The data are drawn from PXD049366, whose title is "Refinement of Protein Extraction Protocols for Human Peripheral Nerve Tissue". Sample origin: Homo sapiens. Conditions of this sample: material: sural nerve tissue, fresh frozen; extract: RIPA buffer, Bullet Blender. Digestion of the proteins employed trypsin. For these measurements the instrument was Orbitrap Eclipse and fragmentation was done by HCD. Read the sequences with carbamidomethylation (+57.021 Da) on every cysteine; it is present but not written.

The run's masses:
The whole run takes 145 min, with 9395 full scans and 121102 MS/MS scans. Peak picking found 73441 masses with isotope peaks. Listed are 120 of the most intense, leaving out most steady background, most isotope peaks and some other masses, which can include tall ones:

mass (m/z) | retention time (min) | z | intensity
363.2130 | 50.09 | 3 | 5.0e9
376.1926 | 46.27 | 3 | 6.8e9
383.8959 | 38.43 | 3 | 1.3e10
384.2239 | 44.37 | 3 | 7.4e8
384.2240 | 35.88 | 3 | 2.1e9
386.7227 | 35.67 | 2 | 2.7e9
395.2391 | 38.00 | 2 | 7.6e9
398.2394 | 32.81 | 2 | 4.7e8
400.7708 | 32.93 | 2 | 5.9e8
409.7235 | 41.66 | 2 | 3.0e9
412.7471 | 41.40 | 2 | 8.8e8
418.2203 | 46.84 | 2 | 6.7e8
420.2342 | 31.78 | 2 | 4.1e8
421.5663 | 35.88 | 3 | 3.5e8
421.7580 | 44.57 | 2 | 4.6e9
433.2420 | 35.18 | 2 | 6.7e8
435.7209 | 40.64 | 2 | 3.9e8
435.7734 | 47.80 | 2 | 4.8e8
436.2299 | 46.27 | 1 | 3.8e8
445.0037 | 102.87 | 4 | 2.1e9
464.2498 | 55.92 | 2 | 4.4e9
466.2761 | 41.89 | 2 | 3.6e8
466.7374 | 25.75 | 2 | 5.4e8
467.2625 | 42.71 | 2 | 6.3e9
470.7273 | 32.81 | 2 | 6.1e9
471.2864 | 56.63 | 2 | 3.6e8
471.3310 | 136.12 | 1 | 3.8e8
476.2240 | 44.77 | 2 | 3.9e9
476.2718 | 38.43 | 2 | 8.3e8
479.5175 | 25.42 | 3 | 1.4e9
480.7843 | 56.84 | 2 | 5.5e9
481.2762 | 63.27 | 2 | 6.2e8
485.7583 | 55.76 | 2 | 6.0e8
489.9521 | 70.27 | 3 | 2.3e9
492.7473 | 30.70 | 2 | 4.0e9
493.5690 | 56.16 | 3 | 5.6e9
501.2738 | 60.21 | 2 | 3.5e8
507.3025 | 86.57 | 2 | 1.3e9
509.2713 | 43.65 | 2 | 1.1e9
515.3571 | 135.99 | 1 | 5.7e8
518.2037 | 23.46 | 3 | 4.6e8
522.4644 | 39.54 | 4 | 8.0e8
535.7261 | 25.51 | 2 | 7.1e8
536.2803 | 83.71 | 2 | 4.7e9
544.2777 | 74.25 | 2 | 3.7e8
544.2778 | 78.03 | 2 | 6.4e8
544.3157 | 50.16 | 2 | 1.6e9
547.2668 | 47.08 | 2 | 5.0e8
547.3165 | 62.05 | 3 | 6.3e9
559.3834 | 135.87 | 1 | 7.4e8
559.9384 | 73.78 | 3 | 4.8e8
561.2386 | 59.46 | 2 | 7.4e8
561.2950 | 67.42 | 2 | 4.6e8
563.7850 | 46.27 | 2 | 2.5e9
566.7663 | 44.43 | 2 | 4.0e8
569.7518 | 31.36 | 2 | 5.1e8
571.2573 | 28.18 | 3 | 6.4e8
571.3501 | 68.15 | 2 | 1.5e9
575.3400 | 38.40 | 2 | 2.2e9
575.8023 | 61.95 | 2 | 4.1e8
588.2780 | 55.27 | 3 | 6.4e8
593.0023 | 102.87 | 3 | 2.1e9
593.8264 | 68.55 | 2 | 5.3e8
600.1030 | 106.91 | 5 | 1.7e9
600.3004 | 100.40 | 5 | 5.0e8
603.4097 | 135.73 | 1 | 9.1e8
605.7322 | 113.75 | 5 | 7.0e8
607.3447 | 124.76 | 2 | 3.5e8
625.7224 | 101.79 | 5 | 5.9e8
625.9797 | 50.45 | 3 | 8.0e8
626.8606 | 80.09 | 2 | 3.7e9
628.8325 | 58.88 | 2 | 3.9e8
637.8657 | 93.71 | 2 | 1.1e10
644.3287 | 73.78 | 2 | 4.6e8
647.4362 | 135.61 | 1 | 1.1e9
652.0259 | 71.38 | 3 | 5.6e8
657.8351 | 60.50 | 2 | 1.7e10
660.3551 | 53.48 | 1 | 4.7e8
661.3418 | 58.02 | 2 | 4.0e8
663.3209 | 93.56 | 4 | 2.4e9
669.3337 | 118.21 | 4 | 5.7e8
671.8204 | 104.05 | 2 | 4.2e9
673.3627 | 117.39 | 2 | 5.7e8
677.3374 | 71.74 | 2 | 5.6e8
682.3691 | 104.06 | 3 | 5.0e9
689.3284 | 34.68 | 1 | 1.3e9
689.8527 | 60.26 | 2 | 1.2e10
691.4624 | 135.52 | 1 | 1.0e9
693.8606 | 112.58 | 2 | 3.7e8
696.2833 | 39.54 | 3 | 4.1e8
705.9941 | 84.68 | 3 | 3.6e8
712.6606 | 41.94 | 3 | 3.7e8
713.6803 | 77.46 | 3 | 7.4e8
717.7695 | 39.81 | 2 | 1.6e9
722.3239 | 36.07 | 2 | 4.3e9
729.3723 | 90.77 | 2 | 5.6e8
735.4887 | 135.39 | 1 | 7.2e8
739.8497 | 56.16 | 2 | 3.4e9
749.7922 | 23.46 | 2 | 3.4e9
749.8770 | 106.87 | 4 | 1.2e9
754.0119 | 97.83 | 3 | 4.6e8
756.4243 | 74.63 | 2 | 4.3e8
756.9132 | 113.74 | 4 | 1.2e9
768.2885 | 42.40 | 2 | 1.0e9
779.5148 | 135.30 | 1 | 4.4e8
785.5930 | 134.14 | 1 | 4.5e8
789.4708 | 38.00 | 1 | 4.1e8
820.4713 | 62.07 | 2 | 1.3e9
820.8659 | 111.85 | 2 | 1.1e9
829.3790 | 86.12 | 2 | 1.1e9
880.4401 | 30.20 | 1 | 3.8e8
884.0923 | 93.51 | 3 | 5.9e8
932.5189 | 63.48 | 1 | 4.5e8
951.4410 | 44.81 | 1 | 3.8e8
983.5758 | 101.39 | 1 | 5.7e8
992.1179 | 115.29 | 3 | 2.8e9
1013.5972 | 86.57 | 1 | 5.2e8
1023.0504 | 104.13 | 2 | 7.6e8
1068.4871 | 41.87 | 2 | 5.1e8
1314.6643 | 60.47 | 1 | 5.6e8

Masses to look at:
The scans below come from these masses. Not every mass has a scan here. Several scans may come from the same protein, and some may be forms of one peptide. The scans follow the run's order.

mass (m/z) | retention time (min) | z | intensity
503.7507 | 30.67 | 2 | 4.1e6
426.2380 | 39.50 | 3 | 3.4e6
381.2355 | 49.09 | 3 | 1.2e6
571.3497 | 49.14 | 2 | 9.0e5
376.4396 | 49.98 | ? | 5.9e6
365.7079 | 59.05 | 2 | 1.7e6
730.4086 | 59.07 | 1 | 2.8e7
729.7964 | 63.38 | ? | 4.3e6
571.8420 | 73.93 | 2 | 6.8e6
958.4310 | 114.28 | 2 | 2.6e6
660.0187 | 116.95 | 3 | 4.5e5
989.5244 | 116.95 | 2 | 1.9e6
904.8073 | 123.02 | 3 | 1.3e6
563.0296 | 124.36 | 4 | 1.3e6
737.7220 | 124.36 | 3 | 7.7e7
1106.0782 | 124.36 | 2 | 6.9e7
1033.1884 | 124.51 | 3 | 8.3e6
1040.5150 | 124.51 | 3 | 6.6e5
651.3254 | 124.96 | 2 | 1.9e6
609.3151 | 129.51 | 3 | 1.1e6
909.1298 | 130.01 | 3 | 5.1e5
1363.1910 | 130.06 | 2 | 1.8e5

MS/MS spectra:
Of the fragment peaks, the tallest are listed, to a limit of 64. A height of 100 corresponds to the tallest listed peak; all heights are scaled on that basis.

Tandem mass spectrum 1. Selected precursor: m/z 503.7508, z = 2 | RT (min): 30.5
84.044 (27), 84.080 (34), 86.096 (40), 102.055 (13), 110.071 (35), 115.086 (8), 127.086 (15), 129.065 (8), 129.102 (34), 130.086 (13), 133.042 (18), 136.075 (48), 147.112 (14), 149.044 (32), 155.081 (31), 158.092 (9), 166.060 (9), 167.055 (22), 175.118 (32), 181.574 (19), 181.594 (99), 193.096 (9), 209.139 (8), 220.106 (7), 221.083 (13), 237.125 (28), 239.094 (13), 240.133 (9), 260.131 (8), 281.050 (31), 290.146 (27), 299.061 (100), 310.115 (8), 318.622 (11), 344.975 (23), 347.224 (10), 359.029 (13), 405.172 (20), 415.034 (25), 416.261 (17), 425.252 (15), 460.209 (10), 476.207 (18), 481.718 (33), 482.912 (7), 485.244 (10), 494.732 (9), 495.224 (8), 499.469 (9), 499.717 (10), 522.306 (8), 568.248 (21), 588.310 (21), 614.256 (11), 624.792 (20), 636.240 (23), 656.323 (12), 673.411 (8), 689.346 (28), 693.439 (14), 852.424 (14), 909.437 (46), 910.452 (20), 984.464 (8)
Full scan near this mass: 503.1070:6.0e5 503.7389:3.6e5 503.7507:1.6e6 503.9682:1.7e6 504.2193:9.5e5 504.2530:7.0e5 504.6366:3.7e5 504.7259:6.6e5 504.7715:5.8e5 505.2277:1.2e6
Call: PGYTGDQIR
Estimated probability: 0.99
Alternative assignments: none
From: Thrombospondin-4 (THBS4, P35443)
Peak annotations: 84.044 is Q-NH3 immonium | 86.096 is L/I immonium | 127.086 is a2 | 136.075 is Y immonium | 155.081 is b2 | 158.092 is y1-NH3 | 175.118 is y1 | 290.146 is a3 | 416.261 is y3 | 476.207 is b5 | 588.310 is y5 | 689.346 is y6 | 852.424 is y7 | 909.437 is y8

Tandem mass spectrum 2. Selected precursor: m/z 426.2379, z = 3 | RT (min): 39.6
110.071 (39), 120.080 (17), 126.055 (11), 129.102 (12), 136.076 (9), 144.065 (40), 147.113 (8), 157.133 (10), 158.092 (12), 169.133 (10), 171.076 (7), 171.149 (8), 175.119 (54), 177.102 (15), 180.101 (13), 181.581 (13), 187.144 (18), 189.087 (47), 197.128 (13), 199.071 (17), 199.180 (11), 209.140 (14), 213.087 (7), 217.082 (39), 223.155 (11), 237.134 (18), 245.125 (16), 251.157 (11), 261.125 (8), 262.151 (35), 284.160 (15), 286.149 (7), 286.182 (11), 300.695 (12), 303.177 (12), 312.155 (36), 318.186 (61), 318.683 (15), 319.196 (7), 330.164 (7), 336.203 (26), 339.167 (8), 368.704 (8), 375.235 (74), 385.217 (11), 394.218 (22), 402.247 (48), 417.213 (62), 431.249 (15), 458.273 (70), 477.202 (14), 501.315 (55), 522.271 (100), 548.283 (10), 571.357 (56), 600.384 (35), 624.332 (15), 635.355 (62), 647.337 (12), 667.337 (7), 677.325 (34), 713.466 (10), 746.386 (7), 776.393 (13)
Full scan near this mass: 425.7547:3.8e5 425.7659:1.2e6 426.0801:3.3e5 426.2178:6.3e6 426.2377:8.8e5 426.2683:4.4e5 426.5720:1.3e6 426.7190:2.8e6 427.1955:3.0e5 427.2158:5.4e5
Call: HVVPN(+0.98)EVVVQR
Estimated probability: 0.95
Alternative assignments: none
From: Gelsolin (GSN, P06396)
Peak annotations: 110.071 is H immonium | 158.092 is y1-NH3 | 175.119 is y1 | 209.140 is a2 | 237.134 is b2 | 251.157 is y4^2 | 286.149 is y2-NH3 | 300.695 is y5^2 | 303.177 is y2 | 312.155 is int VPN(+0.98) | 330.164 is b6-H2O^2 | 336.203 is b3 | 339.167 is b6^2 | 385.217 is y3-NH3 | 402.247 is y3 | 501.315 is y4 | 548.283 is b5 | 600.384 is y5 | 677.325 is b6 | 776.393 is b7

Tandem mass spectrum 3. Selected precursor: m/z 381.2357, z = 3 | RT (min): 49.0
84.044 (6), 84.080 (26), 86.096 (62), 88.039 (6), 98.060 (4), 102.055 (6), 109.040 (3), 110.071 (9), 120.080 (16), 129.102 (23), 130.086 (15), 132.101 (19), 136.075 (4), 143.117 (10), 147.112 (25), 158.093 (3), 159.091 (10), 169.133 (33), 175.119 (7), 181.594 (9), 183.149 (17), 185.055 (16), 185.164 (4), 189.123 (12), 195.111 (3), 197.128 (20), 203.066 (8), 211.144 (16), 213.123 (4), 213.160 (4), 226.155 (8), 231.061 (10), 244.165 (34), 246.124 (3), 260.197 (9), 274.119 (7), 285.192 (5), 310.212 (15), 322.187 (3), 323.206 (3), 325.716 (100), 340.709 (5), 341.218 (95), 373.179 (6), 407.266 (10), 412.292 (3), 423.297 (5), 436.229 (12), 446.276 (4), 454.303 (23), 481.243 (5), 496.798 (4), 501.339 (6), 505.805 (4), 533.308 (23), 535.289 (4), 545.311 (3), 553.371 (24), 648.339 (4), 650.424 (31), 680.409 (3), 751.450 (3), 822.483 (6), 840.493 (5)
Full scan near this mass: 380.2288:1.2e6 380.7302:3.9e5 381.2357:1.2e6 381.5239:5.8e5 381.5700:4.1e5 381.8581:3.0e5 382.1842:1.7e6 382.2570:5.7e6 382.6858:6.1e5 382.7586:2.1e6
Call: KLVAASQAALGL
Estimated probability: 0.90
Alternative assignments: none
From: Albumin (ALB, P02768)
Peak annotations: 84.044 is Q-NH3 immonium | 84.080 is K-NH3 immonium | 86.096 is L/I immonium | 132.101 is y1 | 189.123 is y2 | 340.709 is b7-H2O^2 | 412.292 is b4 | 496.798 is b11-H2O^2 | 505.805 is b11^2 | 680.409 is b7-H2O | 751.450 is b8-H2O | 822.483 is b9-H2O | 840.493 is b9

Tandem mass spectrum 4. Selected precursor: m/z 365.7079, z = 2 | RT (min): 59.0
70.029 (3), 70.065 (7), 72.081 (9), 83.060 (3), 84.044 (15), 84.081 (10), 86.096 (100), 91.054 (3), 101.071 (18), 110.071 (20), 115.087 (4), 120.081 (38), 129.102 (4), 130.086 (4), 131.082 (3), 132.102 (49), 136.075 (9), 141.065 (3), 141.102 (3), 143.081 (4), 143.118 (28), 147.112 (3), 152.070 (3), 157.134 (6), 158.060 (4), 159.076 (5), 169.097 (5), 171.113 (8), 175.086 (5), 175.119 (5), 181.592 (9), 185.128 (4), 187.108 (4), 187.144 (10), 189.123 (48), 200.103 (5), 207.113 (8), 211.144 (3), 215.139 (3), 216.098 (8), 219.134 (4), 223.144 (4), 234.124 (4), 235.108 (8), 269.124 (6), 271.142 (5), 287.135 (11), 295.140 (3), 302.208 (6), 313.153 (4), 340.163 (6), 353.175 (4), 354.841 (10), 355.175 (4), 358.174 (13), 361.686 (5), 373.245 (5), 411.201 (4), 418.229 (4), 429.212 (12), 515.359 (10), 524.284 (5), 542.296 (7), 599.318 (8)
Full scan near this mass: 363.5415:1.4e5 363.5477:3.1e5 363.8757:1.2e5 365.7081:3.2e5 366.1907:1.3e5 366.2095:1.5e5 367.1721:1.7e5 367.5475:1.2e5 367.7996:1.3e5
Against scan 3, the neutral mass is about 411.28 Da lighter. Shared peaks include scan 3's y1 and y2. Shifted by that mass: scan 3's b9 to 429.212 (b5 here).
Call: ASQAALGL
Estimated probability: 0.99
Alternative assignments: none
From: Albumin (ALB, P02768)
Peak annotations: 84.044 is Q-NH3 immonium | 86.096 is L/I immonium | 101.071 is Q immonium | 115.087 is int AA-CO | 131.082 is a2 | 132.102 is y1 | 141.065 is b2-H2O | 143.081 is int AA | 157.134 is int AL-CO | 159.076 is b2 | 171.113 is y2-H2O | 185.128 is int AL | 189.123 is y2 | 200.103 is int QA | 216.098 is int SQ | 269.124 is b3-H2O | 271.142 is int QAA | 287.135 is b3 | 302.208 is y3 | 340.163 is b4-H2O | 358.174 is b4 | 373.245 is y4 | 411.201 is b5-H2O | 429.212 is b5 | 524.284 is b6-H2O | 542.296 is b6 | 599.318 is b7

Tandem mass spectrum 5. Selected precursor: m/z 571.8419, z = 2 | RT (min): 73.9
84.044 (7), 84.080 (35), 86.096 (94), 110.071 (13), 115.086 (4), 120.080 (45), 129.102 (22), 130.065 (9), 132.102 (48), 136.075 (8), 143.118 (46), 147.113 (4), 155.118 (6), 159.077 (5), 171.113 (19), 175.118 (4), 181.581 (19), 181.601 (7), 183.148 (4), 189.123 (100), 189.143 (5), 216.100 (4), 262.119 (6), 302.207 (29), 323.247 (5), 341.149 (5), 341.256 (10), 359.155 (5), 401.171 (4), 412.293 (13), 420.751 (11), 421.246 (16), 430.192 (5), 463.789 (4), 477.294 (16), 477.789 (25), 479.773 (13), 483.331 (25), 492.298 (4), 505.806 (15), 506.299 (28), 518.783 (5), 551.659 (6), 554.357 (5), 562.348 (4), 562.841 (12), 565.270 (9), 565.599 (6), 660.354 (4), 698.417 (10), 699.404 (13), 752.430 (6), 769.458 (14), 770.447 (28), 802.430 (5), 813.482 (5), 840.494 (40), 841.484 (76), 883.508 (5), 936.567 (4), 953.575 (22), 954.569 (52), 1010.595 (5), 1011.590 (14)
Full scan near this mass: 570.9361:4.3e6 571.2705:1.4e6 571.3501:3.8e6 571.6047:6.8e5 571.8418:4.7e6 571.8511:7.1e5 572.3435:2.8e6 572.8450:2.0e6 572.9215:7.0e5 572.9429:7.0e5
Relative to scan 3, the neutral mass is about 0.98 Da heavier. Shared peaks include scan 3's b4, y1 and y2. Moved by the same mass, divided by the ion's charge: scan 3's b9 to 841.484, b11^2 to 506.299.
Call: KLVAASQ(+0.98)AALGL
Estimated probability: 0.98
Alternative assignments: none
From: Albumin (ALB, P02768)
Peak annotations: 84.080 is K-NH3 immonium | 86.096 is L/I immonium | 132.102 is y1 | 159.077 is int AS | 171.113 is y2-H2O | 189.123 is y2 | 302.207 is y3 | 323.247 is b3-H2O | 341.256 is b3 | 359.155 is int AASQ(+0.98) | 412.293 is b4 | 421.246 is b9^2 | 477.789 is b10^2 | 483.331 is b5 | 506.299 is b11^2 | 562.841 is precursor-H2O^2 | 660.354 is y7 | 699.404 is b7 | 752.430 is b8-H2O | 770.447 is b8 | 802.430 is y9 | 813.482 is a9 | 841.484 is b9 | 936.567 is b10-H2O | 954.569 is b10 | 1011.590 is b11

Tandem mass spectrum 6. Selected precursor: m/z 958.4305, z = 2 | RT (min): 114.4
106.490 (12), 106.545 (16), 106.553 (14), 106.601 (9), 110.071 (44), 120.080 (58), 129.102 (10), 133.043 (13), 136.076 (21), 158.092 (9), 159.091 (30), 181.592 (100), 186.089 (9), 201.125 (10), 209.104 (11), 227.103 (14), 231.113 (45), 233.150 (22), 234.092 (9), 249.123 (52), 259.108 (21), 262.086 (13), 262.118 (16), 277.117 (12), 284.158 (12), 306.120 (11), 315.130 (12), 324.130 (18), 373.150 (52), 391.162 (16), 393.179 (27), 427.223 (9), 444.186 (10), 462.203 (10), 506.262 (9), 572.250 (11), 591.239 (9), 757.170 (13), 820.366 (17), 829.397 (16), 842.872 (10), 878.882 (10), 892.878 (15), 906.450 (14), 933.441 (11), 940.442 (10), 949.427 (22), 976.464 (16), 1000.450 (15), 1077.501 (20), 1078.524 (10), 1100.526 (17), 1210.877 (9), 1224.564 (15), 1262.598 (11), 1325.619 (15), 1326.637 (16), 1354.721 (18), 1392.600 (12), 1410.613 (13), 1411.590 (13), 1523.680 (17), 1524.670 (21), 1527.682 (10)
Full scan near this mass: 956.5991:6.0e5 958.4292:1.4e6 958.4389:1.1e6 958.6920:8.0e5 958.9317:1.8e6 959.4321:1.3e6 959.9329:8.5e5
Call: EFNAETFTFHADICTL
Estimated probability: 0.99
Alternative assignments: none
From: Albumin (ALB, P02768)
Peak annotations: 110.071 is H immonium | 120.080 is F immonium | 133.043 is C(cam) immonium | 209.104 is int HA | 233.150 is y2 | 234.092 is int CT-CO | 249.123 is a2 | 259.108 is b2-H2O | 262.086 is int CT | 262.118 is int FN | 277.117 is b2 | 315.130 is int NAE | 324.130 is int HAD | 373.150 is b3-H2O | 391.162 is b3 | 393.179 is y3 | 444.186 is b4-H2O | 462.203 is b4 | 506.262 is y4 | 591.239 is b5 | 820.366 is y14^2 | 829.397 is y7 | 892.878 is b15^2 | 949.427 is precursor-H2O^2 | 976.464 is y8 | 1077.501 is y9 | 1224.564 is y10 | 1325.619 is y11 | 1392.600 is b12-H2O | 1410.613 is b12 | 1523.680 is b13

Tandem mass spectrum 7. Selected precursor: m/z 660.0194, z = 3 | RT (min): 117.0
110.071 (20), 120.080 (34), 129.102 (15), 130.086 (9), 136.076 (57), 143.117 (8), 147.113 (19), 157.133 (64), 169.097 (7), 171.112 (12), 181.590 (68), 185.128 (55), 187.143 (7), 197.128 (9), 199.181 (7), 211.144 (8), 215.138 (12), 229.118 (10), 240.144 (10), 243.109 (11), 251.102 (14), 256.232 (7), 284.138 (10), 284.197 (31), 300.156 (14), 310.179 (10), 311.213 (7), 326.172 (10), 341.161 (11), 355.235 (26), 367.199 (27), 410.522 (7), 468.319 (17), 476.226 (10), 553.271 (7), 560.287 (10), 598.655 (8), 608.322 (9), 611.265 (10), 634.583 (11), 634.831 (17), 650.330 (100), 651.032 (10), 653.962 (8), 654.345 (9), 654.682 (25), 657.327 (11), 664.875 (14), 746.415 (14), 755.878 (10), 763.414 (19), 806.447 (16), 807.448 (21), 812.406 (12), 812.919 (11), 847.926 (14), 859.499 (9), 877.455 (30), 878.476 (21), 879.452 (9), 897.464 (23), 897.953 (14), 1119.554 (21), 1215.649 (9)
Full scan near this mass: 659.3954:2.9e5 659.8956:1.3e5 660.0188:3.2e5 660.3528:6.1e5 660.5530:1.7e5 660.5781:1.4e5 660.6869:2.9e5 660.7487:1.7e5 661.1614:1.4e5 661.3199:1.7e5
Call: ALVAIDYINQNLPWGYK
Estimated probability: 0.99
Alternative assignments: none
From: Alpha-2-HS-glycoprotein (AHSG, P02765)
Peak annotations: 129.102 is y1-H2O | 130.086 is y1-NH3 | 136.076 is Y immonium | 143.117 is int VA-CO | 147.113 is y1 | 157.133 is a2 | 171.112 is int VA | 185.128 is b2 | 211.144 is int LP | 229.118 is int ID | 243.109 is int NQ | 284.138 is int PW | 284.197 is b3 | 300.156 is int AID | 310.179 is y2 | 341.161 is int PWG | 355.235 is b4 | 367.199 is y3 | 468.319 is b5 | 553.271 is y4 | 560.287 is y9^2 | 608.322 is y10-NH3^2 | 650.330 is y5 | 654.345 is precursor-NH3^3 | 746.415 is b7 | 755.878 is y12^2 | 763.414 is y6 | 812.406 is y13^2 | 847.926 is y14^2 | 859.499 is b8 | 877.455 is y7 | 897.464 is y15^2 | 1119.554 is y9 | 1215.649 is b11

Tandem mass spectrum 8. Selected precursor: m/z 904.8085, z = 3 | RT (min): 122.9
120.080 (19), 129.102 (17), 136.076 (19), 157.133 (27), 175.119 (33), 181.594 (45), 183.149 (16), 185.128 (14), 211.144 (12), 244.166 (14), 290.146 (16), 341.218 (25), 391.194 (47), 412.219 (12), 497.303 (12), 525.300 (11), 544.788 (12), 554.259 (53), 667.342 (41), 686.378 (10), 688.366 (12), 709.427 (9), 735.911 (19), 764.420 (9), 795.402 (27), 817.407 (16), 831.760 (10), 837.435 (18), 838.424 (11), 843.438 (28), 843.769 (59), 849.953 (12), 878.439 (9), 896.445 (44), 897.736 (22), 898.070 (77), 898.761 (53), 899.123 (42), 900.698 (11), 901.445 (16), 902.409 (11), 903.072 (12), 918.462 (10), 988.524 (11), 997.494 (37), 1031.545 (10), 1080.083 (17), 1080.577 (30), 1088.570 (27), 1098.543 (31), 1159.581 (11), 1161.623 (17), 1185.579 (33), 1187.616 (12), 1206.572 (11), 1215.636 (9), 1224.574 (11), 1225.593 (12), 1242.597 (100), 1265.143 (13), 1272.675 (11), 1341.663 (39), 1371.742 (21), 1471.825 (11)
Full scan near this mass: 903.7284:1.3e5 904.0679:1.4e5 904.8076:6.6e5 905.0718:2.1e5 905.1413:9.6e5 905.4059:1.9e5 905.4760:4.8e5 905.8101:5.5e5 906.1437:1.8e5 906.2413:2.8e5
Call: ALPLSNLYETLGVVGSTTTQLYTDR
Estimated probability: 0.99
Alternative assignments: none
From: Transforming growth factor-beta-induced protein ig-h3 (TGFBI, Q15582)
Peak annotations: 136.076 is Y immonium | 157.133 is a2 | 175.119 is y1 | 183.149 is int LP-CO | 185.128 is b2 | 211.144 is int LP | 290.146 is y2 | 391.194 is y3 | 412.219 is int PLSN | 525.300 is int PLSNL | 554.259 is y4 | 667.342 is y5 | 688.366 is int PLSNLY | 709.427 is b7 | 795.402 is y6 | 843.438 is y23^3 | 843.769 is y23^3 13C | 878.439 is y7-H2O | 896.445 is y7 | 899.123 is precursor-NH3^3 | 997.494 is y8 | 1098.543 is y9 | 1159.581 is y21^2 | 1185.579 is y10 | 1224.574 is y11-H2O | 1242.597 is y11 | 1272.675 is b12 | 1341.663 is y12 | 1371.742 is b13

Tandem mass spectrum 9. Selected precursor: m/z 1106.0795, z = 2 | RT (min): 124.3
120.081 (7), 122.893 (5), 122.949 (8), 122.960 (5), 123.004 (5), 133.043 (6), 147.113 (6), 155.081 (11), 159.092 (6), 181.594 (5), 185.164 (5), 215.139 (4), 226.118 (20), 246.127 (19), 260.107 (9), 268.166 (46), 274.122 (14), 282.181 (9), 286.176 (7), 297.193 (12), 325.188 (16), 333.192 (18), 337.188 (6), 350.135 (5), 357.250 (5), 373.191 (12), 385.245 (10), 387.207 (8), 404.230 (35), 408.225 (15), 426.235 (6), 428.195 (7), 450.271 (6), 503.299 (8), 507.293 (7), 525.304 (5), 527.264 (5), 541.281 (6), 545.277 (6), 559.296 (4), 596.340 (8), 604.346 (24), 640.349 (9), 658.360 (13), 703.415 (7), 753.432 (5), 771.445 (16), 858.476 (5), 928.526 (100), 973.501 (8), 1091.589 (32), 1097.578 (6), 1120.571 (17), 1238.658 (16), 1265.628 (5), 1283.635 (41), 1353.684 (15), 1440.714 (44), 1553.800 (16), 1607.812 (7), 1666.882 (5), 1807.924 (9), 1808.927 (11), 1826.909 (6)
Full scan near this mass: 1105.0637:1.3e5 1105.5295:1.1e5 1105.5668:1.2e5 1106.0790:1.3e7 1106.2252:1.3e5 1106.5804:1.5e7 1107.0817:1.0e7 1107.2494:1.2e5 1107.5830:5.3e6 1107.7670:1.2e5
Call: ATLVCLISDFYPGAVTVAWK
Estimated probability: 0.99
Alternative assignments: none
From: Immunoglobulin lambda-1 light chain (P0DOX8) (or a close relative)
Peak annotations: 120.081 is F immonium | 133.043 is C(cam) immonium | 147.113 is y1 | 155.081 is b2-H2O | 159.092 is W immonium | 215.139 is int TL | 226.118 is int PGA | 246.127 is int CL-CO | 260.107 is int VC | 268.166 is b3-H2O | 274.122 is int CL | 286.176 is b3 | 325.188 is int PGAV | 333.192 is y2 | 350.135 is int SDF | 357.250 is a4 | 373.191 is int LVC | 385.245 is b4 | 387.207 is y3-NH3 | 404.230 is y3 | 426.235 is int PGAVT | 503.299 is y4 | 525.304 is int PGAVTV | 527.264 is b5-H2O | 545.277 is b5 | 604.346 is y5 | 640.349 is b6-H2O | 658.360 is b6 | 703.415 is y6 | 753.432 is b7-H2O | 771.445 is b7 | 858.476 is b8 | 928.526 is y9 | 973.501 is b9 | 1091.589 is y10 | 1120.571 is b10 | 1238.658 is y11 | 1265.628 is b11-H2O | 1283.635 is b11 | 1353.684 is y12 | 1440.714 is y13 | 1553.800 is y14 | 1607.812 is b15 | 1666.882 is y15 | 1807.924 is b17 | 1808.927 is b17 13C | 1826.909 is y16

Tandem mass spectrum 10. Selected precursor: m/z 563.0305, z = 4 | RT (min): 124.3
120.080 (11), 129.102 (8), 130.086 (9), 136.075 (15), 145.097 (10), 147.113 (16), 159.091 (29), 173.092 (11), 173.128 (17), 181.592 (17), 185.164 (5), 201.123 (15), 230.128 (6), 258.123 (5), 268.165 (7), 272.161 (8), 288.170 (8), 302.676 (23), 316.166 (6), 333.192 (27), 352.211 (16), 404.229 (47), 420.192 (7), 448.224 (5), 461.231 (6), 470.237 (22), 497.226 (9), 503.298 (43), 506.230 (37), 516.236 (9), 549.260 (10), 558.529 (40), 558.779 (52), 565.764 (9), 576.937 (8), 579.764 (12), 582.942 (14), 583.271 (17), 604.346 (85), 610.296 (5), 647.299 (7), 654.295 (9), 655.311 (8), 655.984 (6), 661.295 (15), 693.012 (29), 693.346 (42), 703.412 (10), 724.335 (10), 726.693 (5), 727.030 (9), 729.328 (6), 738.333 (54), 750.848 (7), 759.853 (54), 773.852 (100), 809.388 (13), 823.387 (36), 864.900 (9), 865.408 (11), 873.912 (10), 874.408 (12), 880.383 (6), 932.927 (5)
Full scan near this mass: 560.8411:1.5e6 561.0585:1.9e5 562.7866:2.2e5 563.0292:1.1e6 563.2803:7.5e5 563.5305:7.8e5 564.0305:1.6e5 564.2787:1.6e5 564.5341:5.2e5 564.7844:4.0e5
Call: ATLVCLISDFYPGAVTVAWK plus a calcium ion in place of two protons (+37.947 Da), site not determined
Estimated probability: 0.40
Alternative assignments: none
From: Immunoglobulin lambda-1 light chain (P0DOX8) (or a close relative), if the peptide is right
Peak annotations: 120.080 is F immonium | 129.102 is y1-H2O | 130.086 is y1-NH3 | 136.075 is Y immonium | 145.097 is a2 | 147.113 is y1 | 159.091 is W immonium | 173.092 is b2 | 268.165 is b3-H2O | 272.161 is int AVT | 302.676 is y5^2 | 316.166 is y2-NH3 | 333.192 is y2 | 352.211 is y6^2 | 404.229 is y3 | 503.298 is y4 | 558.529 is precursor-H2O^4 | 558.779 is precursor-NH3^4 | 604.346 is y5 | 703.412 is y6 | 932.927 is y16^2

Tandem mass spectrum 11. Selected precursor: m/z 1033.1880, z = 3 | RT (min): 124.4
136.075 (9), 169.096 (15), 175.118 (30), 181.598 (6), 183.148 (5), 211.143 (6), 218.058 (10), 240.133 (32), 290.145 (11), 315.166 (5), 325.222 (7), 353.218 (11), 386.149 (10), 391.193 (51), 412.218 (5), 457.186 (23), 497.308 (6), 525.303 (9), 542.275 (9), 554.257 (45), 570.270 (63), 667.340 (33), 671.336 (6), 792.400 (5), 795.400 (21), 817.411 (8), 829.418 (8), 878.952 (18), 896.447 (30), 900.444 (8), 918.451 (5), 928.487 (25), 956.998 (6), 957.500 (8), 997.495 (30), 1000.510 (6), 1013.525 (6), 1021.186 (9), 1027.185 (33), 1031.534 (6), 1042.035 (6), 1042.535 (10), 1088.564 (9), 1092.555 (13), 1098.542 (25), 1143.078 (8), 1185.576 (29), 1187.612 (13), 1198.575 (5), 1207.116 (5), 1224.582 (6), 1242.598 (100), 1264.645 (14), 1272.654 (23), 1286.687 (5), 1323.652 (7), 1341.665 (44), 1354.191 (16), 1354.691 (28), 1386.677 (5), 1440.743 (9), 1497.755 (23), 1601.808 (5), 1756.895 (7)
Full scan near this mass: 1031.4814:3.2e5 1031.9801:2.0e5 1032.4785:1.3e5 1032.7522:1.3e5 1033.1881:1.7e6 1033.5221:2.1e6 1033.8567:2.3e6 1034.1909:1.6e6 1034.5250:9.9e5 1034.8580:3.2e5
Compared with scan 8, this peptide measures about 385.14 Da heavier. Shared peaks include scan 8's y5, y6, y7, y8, y9, y10, y11 and y12. Moved by the same mass: scan 8's b2 to 570.270 (b6 here), b13 to 1756.895 (b17 here).
Call: GCPAALPLSNLYETLGVVGSTTTQLYTDR
Estimated probability: 0.99
Alternative assignments: none
From: Transforming growth factor-beta-induced protein ig-h3 (TGFBI, Q15582)
Peak annotations: 136.075 is Y immonium | 169.096 is int PA | 175.118 is y1 | 183.148 is int LP-CO | 211.143 is int LP | 218.058 is b2 | 240.133 is int PAA | 290.145 is y2 | 315.166 is int LSN | 353.218 is int PAAL | 386.149 is b4 | 391.193 is y3 | 412.218 is int PLSN | 457.186 is b5 | 525.303 is int PLSNL | 542.275 is a6 | 554.257 is y4 | 570.270 is b6 | 667.340 is y5 | 671.336 is y12^2 | 795.400 is y6 | 896.447 is y7 | 928.487 is y26^3 | 997.495 is y8 | 1027.185 is precursor-H2O^3 | 1098.542 is y9 | 1185.576 is y10 | 1207.116 is y22-H2O^2 | 1224.582 is y11-H2O | 1242.598 is y11 | 1264.645 is y23^2 | 1323.652 is y12-H2O | 1341.665 is y12 | 1386.677 is b13 | 1440.743 is y13 | 1497.755 is y14 | 1756.895 is b17

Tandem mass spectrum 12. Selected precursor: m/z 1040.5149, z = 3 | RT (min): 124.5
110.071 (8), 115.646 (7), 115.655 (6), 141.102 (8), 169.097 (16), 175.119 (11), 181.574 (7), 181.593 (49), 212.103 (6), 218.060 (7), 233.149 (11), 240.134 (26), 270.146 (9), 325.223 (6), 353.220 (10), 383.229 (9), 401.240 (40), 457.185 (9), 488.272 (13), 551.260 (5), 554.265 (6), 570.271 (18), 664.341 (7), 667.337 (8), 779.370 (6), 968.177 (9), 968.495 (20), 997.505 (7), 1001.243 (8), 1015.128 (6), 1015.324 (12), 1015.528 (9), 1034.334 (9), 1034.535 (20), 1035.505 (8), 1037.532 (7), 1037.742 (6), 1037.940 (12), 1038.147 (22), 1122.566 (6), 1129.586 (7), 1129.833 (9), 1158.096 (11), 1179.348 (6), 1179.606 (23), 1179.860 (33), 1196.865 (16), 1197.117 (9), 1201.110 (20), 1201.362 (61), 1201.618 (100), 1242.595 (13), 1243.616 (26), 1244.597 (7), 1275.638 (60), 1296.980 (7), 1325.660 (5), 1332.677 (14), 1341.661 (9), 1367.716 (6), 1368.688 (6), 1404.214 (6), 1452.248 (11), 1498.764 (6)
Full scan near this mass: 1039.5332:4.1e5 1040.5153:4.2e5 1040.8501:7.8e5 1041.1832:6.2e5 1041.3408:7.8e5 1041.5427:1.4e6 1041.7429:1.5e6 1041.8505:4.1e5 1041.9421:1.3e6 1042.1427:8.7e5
Call: GCPAALPLSNLYETLGVVGSTTTQLYTDR with a sodium ion in place of a proton (+21.982 Da) (unlocalised)
Estimated probability: 0.40
Alternative assignments: none
From: Transforming growth factor-beta-induced protein ig-h3 (TGFBI, Q15582), if the peptide is right
Peak annotations: 175.119 is y1 | 218.060 is b2 | 457.185 is b5 | 554.265 is y4 | 570.271 is b6 | 667.337 is y5 | 997.505 is y8 | 1242.595 is y11 | 1275.638 is y23^2 | 1341.661 is y12 | 1367.716 is y25^2

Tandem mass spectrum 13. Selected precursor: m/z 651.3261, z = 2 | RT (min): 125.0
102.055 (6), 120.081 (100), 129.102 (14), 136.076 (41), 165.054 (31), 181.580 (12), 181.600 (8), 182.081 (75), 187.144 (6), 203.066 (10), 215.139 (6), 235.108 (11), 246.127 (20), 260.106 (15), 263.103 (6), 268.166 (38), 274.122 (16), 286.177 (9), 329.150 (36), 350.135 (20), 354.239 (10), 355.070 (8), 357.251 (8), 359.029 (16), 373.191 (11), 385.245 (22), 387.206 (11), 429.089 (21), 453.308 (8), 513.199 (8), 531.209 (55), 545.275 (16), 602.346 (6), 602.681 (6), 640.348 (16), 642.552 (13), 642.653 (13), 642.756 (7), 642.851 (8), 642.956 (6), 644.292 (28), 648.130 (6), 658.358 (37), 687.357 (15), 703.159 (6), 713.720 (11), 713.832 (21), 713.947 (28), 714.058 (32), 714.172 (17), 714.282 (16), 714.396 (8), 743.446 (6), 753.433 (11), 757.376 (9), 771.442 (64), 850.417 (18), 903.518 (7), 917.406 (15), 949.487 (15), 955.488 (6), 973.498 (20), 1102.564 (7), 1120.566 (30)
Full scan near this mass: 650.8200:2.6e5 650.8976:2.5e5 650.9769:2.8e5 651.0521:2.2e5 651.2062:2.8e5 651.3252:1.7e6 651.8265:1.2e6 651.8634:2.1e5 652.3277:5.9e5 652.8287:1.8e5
Relative to scan 9, the neutral mass is about 909.51 Da lighter. Recurring here: scan 9's b3, b4, b5, b6, b7, b9 and b10. Moved by the same mass: that scan's y10 to 182.081 (y1 here), y11 to 329.150 (y2 here), y13 to 531.209 (y4 here), y14 to 644.292 (y5 here), y15 to 757.376 (y6 here).
Call: ATLVCLISDFY
Estimated probability: 0.99
Alternative assignments: none
From: Immunoglobulin lambda-1 light chain (P0DOX8) (or a close relative)
Peak annotations: 120.081 is F immonium | 136.076 is Y immonium | 182.081 is y1 | 187.144 is int TL-CO | 203.066 is int SD | 215.139 is int TL | 235.108 is int DF-CO | 246.127 is int CL-CO | 260.106 is int VC | 263.103 is int DF | 268.166 is b3-H2O | 274.122 is int CL | 286.177 is b3 | 329.150 is y2 | 350.135 is int SDF | 357.251 is a4 | 373.191 is int LVC | 385.245 is b4 | 387.206 is int CLI | 513.199 is y4-H2O | 531.209 is y4 | 545.275 is b5 | 640.348 is b6-H2O | 644.292 is y5 | 658.358 is b6 | 743.446 is a7 | 753.433 is b7-H2O | 757.376 is y6 | 771.442 is b7 | 917.406 is y7 | 955.488 is b9-H2O | 973.498 is b9 | 1102.564 is b10-H2O | 1120.566 is b10

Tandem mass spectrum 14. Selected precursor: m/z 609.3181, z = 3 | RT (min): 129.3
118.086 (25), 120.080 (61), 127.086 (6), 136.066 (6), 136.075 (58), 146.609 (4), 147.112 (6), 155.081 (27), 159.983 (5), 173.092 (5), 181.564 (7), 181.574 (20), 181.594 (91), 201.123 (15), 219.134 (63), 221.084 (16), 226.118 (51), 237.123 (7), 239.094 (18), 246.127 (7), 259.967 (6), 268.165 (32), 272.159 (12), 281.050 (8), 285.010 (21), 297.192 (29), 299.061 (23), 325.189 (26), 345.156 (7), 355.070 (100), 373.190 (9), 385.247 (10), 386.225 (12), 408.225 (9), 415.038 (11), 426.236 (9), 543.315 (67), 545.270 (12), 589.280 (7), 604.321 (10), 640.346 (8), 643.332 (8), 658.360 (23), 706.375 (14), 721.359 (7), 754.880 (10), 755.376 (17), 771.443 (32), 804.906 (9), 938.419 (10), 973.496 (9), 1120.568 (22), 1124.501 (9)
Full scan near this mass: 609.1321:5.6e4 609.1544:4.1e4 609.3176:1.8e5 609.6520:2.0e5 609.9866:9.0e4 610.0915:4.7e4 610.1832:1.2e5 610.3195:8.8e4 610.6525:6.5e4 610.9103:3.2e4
Relative to scan 9, the neutral mass is about 385.21 Da lighter. Recurring here: that scan's b4, b5, b6, b7, b9 and b10. Moved by the same mass: that scan's y4 to 118.086 (y1 here), y5 to 219.134 (y2 here), y9 to 543.315 (y6 here), y10 to 706.375 (y7 here).
Call: ATLVCLISDFYPGAVTV
Estimated probability: 0.99
Alternative assignments: none
From: Immunoglobulin lambda-1 light chain (P0DOX8) (or a close relative)
Peak annotations: 118.086 is y1 | 120.080 is F immonium | 136.075 is Y immonium | 155.081 is b2-H2O | 173.092 is b2 | 201.123 is y2-H2O | 219.134 is y2 | 226.118 is int PGA | 268.165 is b3-H2O | 272.159 is int AVT | 325.189 is int PGAV | 373.190 is int LVC | 385.247 is b4 | 426.236 is int PGAVT | 543.315 is y6 | 545.270 is b5 | 640.346 is b6-H2O | 658.360 is b6 | 706.375 is y7 | 771.443 is b7 | 973.496 is b9 | 1120.568 is b10

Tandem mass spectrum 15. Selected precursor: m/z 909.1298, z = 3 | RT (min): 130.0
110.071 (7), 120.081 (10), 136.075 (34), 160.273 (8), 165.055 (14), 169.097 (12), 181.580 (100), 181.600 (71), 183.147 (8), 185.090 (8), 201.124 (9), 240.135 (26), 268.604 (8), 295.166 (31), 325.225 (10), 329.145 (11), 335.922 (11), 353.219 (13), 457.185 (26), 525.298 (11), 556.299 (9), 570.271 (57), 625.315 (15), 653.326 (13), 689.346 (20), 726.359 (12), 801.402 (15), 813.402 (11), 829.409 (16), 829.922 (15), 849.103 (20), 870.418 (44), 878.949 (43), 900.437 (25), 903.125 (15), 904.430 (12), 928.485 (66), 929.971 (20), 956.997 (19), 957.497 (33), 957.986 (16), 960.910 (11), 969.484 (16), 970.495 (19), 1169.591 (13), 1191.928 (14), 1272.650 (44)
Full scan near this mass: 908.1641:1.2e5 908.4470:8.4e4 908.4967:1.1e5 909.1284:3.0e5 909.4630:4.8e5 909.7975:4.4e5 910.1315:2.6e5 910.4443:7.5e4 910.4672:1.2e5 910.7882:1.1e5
Compared with scan 11, the neutral mass is about 372.17 Da lighter. Shared peaks include that scan's b5 and b6. Shifted by that mass: that scan's y5 to 295.166 (y2 here), y8 to 625.315 (y5 here), y9 to 726.359 (y6 here), y10 to 813.402 (y7 here), y11 to 870.418 (y8 here).
Call: GCPAALPLSNLYETLGVVGSTTTQLY
Estimated probability: 0.90
Alternative assignments: none
From: Transforming growth factor-beta-induced protein ig-h3 (TGFBI, Q15582)
Peak annotations: 136.075 is Y immonium | 240.135 is int PAA | 295.166 is y2 | 353.219 is int PAAL | 457.185 is b5 | 525.298 is int PLSNL | 570.271 is b6 | 625.315 is y5 | 726.359 is y6 | 813.402 is y7 | 870.418 is y8 | 903.125 is precursor-H2O^3 | 969.484 is y9 | 970.495 is y9 13C

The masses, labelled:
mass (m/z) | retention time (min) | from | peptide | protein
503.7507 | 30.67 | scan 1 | PGYTGDQIR | THBS4
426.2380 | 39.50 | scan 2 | HVVPN(+0.98)EVVVQR | GSN
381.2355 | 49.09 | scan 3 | KLVAASQAALGL | ALB
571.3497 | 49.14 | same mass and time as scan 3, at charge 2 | KLVAASQAALGL | ALB
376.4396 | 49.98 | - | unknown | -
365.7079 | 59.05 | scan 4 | ASQAALGL | ALB
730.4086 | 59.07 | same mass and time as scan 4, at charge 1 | ASQAALGL | ALB
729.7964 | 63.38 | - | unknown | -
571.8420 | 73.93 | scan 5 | KLVAASQ(+0.98)AALGL | ALB
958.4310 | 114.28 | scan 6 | EFNAETFTFHADICTL | ALB
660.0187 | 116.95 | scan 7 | ALVAIDYINQNLPWGYK | AHSG
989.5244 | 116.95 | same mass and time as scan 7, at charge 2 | ALVAIDYINQNLPWGYK | AHSG
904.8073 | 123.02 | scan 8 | ALPLSNLYETLGVVGSTTTQLYTDR | TGFBI
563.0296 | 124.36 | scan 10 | ATLVCLISDFYPGAVTVAWK with a calcium ion in place of two protons (+37.947 Da) (unlocalised) (only a guess) | Immunoglobulin lambda-1 light chain (P0DOX8) (or a close relative), if the peptide is right
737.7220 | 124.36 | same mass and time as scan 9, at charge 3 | ATLVCLISDFYPGAVTVAWK | Immunoglobulin lambda-1 light chain (P0DOX8) (or a close relative)
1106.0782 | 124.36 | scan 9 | ATLVCLISDFYPGAVTVAWK | Immunoglobulin lambda-1 light chain (P0DOX8) (or a close relative)
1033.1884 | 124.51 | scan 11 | GCPAALPLSNLYETLGVVGSTTTQLYTDR | TGFBI
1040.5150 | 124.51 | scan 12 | GCPAALPLSNLYETLGVVGSTTTQLYTDR, carrying a sodium ion in place of a proton (+21.982 Da) at an undetermined site (only a guess) | TGFBI, if the peptide is right
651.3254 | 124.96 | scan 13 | ATLVCLISDFY | Immunoglobulin lambda-1 light chain (P0DOX8) (or a close relative)
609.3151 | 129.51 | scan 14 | ATLVCLISDFYPGAVTV | Immunoglobulin lambda-1 light chain (P0DOX8) (or a close relative)
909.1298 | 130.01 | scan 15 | GCPAALPLSNLYETLGVVGSTTTQLY | TGFBI
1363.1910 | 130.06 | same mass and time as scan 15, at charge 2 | GCPAALPLSNLYETLGVVGSTTTQLY | TGFBI

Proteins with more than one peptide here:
- Scans 3, 4, 5 and 6: 3 peptides of Albumin (ALB, P02768). These scans cover residues 525-540 and 598-609 of its 609 residues.
- Scans 8, 11 and 15: 3 peptides of Transforming growth factor-beta-induced protein ig-h3 (TGFBI, Q15582). These scans cover residues 96-124 of its 683 residues. Scan 12 may belong here too.
- Scans 9, 13 and 14: 3 peptides of Immunoglobulin lambda-1 light chain (P0DOX8). These scans cover residues 134-153 of its 216 residues. Each could also come from a close relative. Scan 10 may belong here too.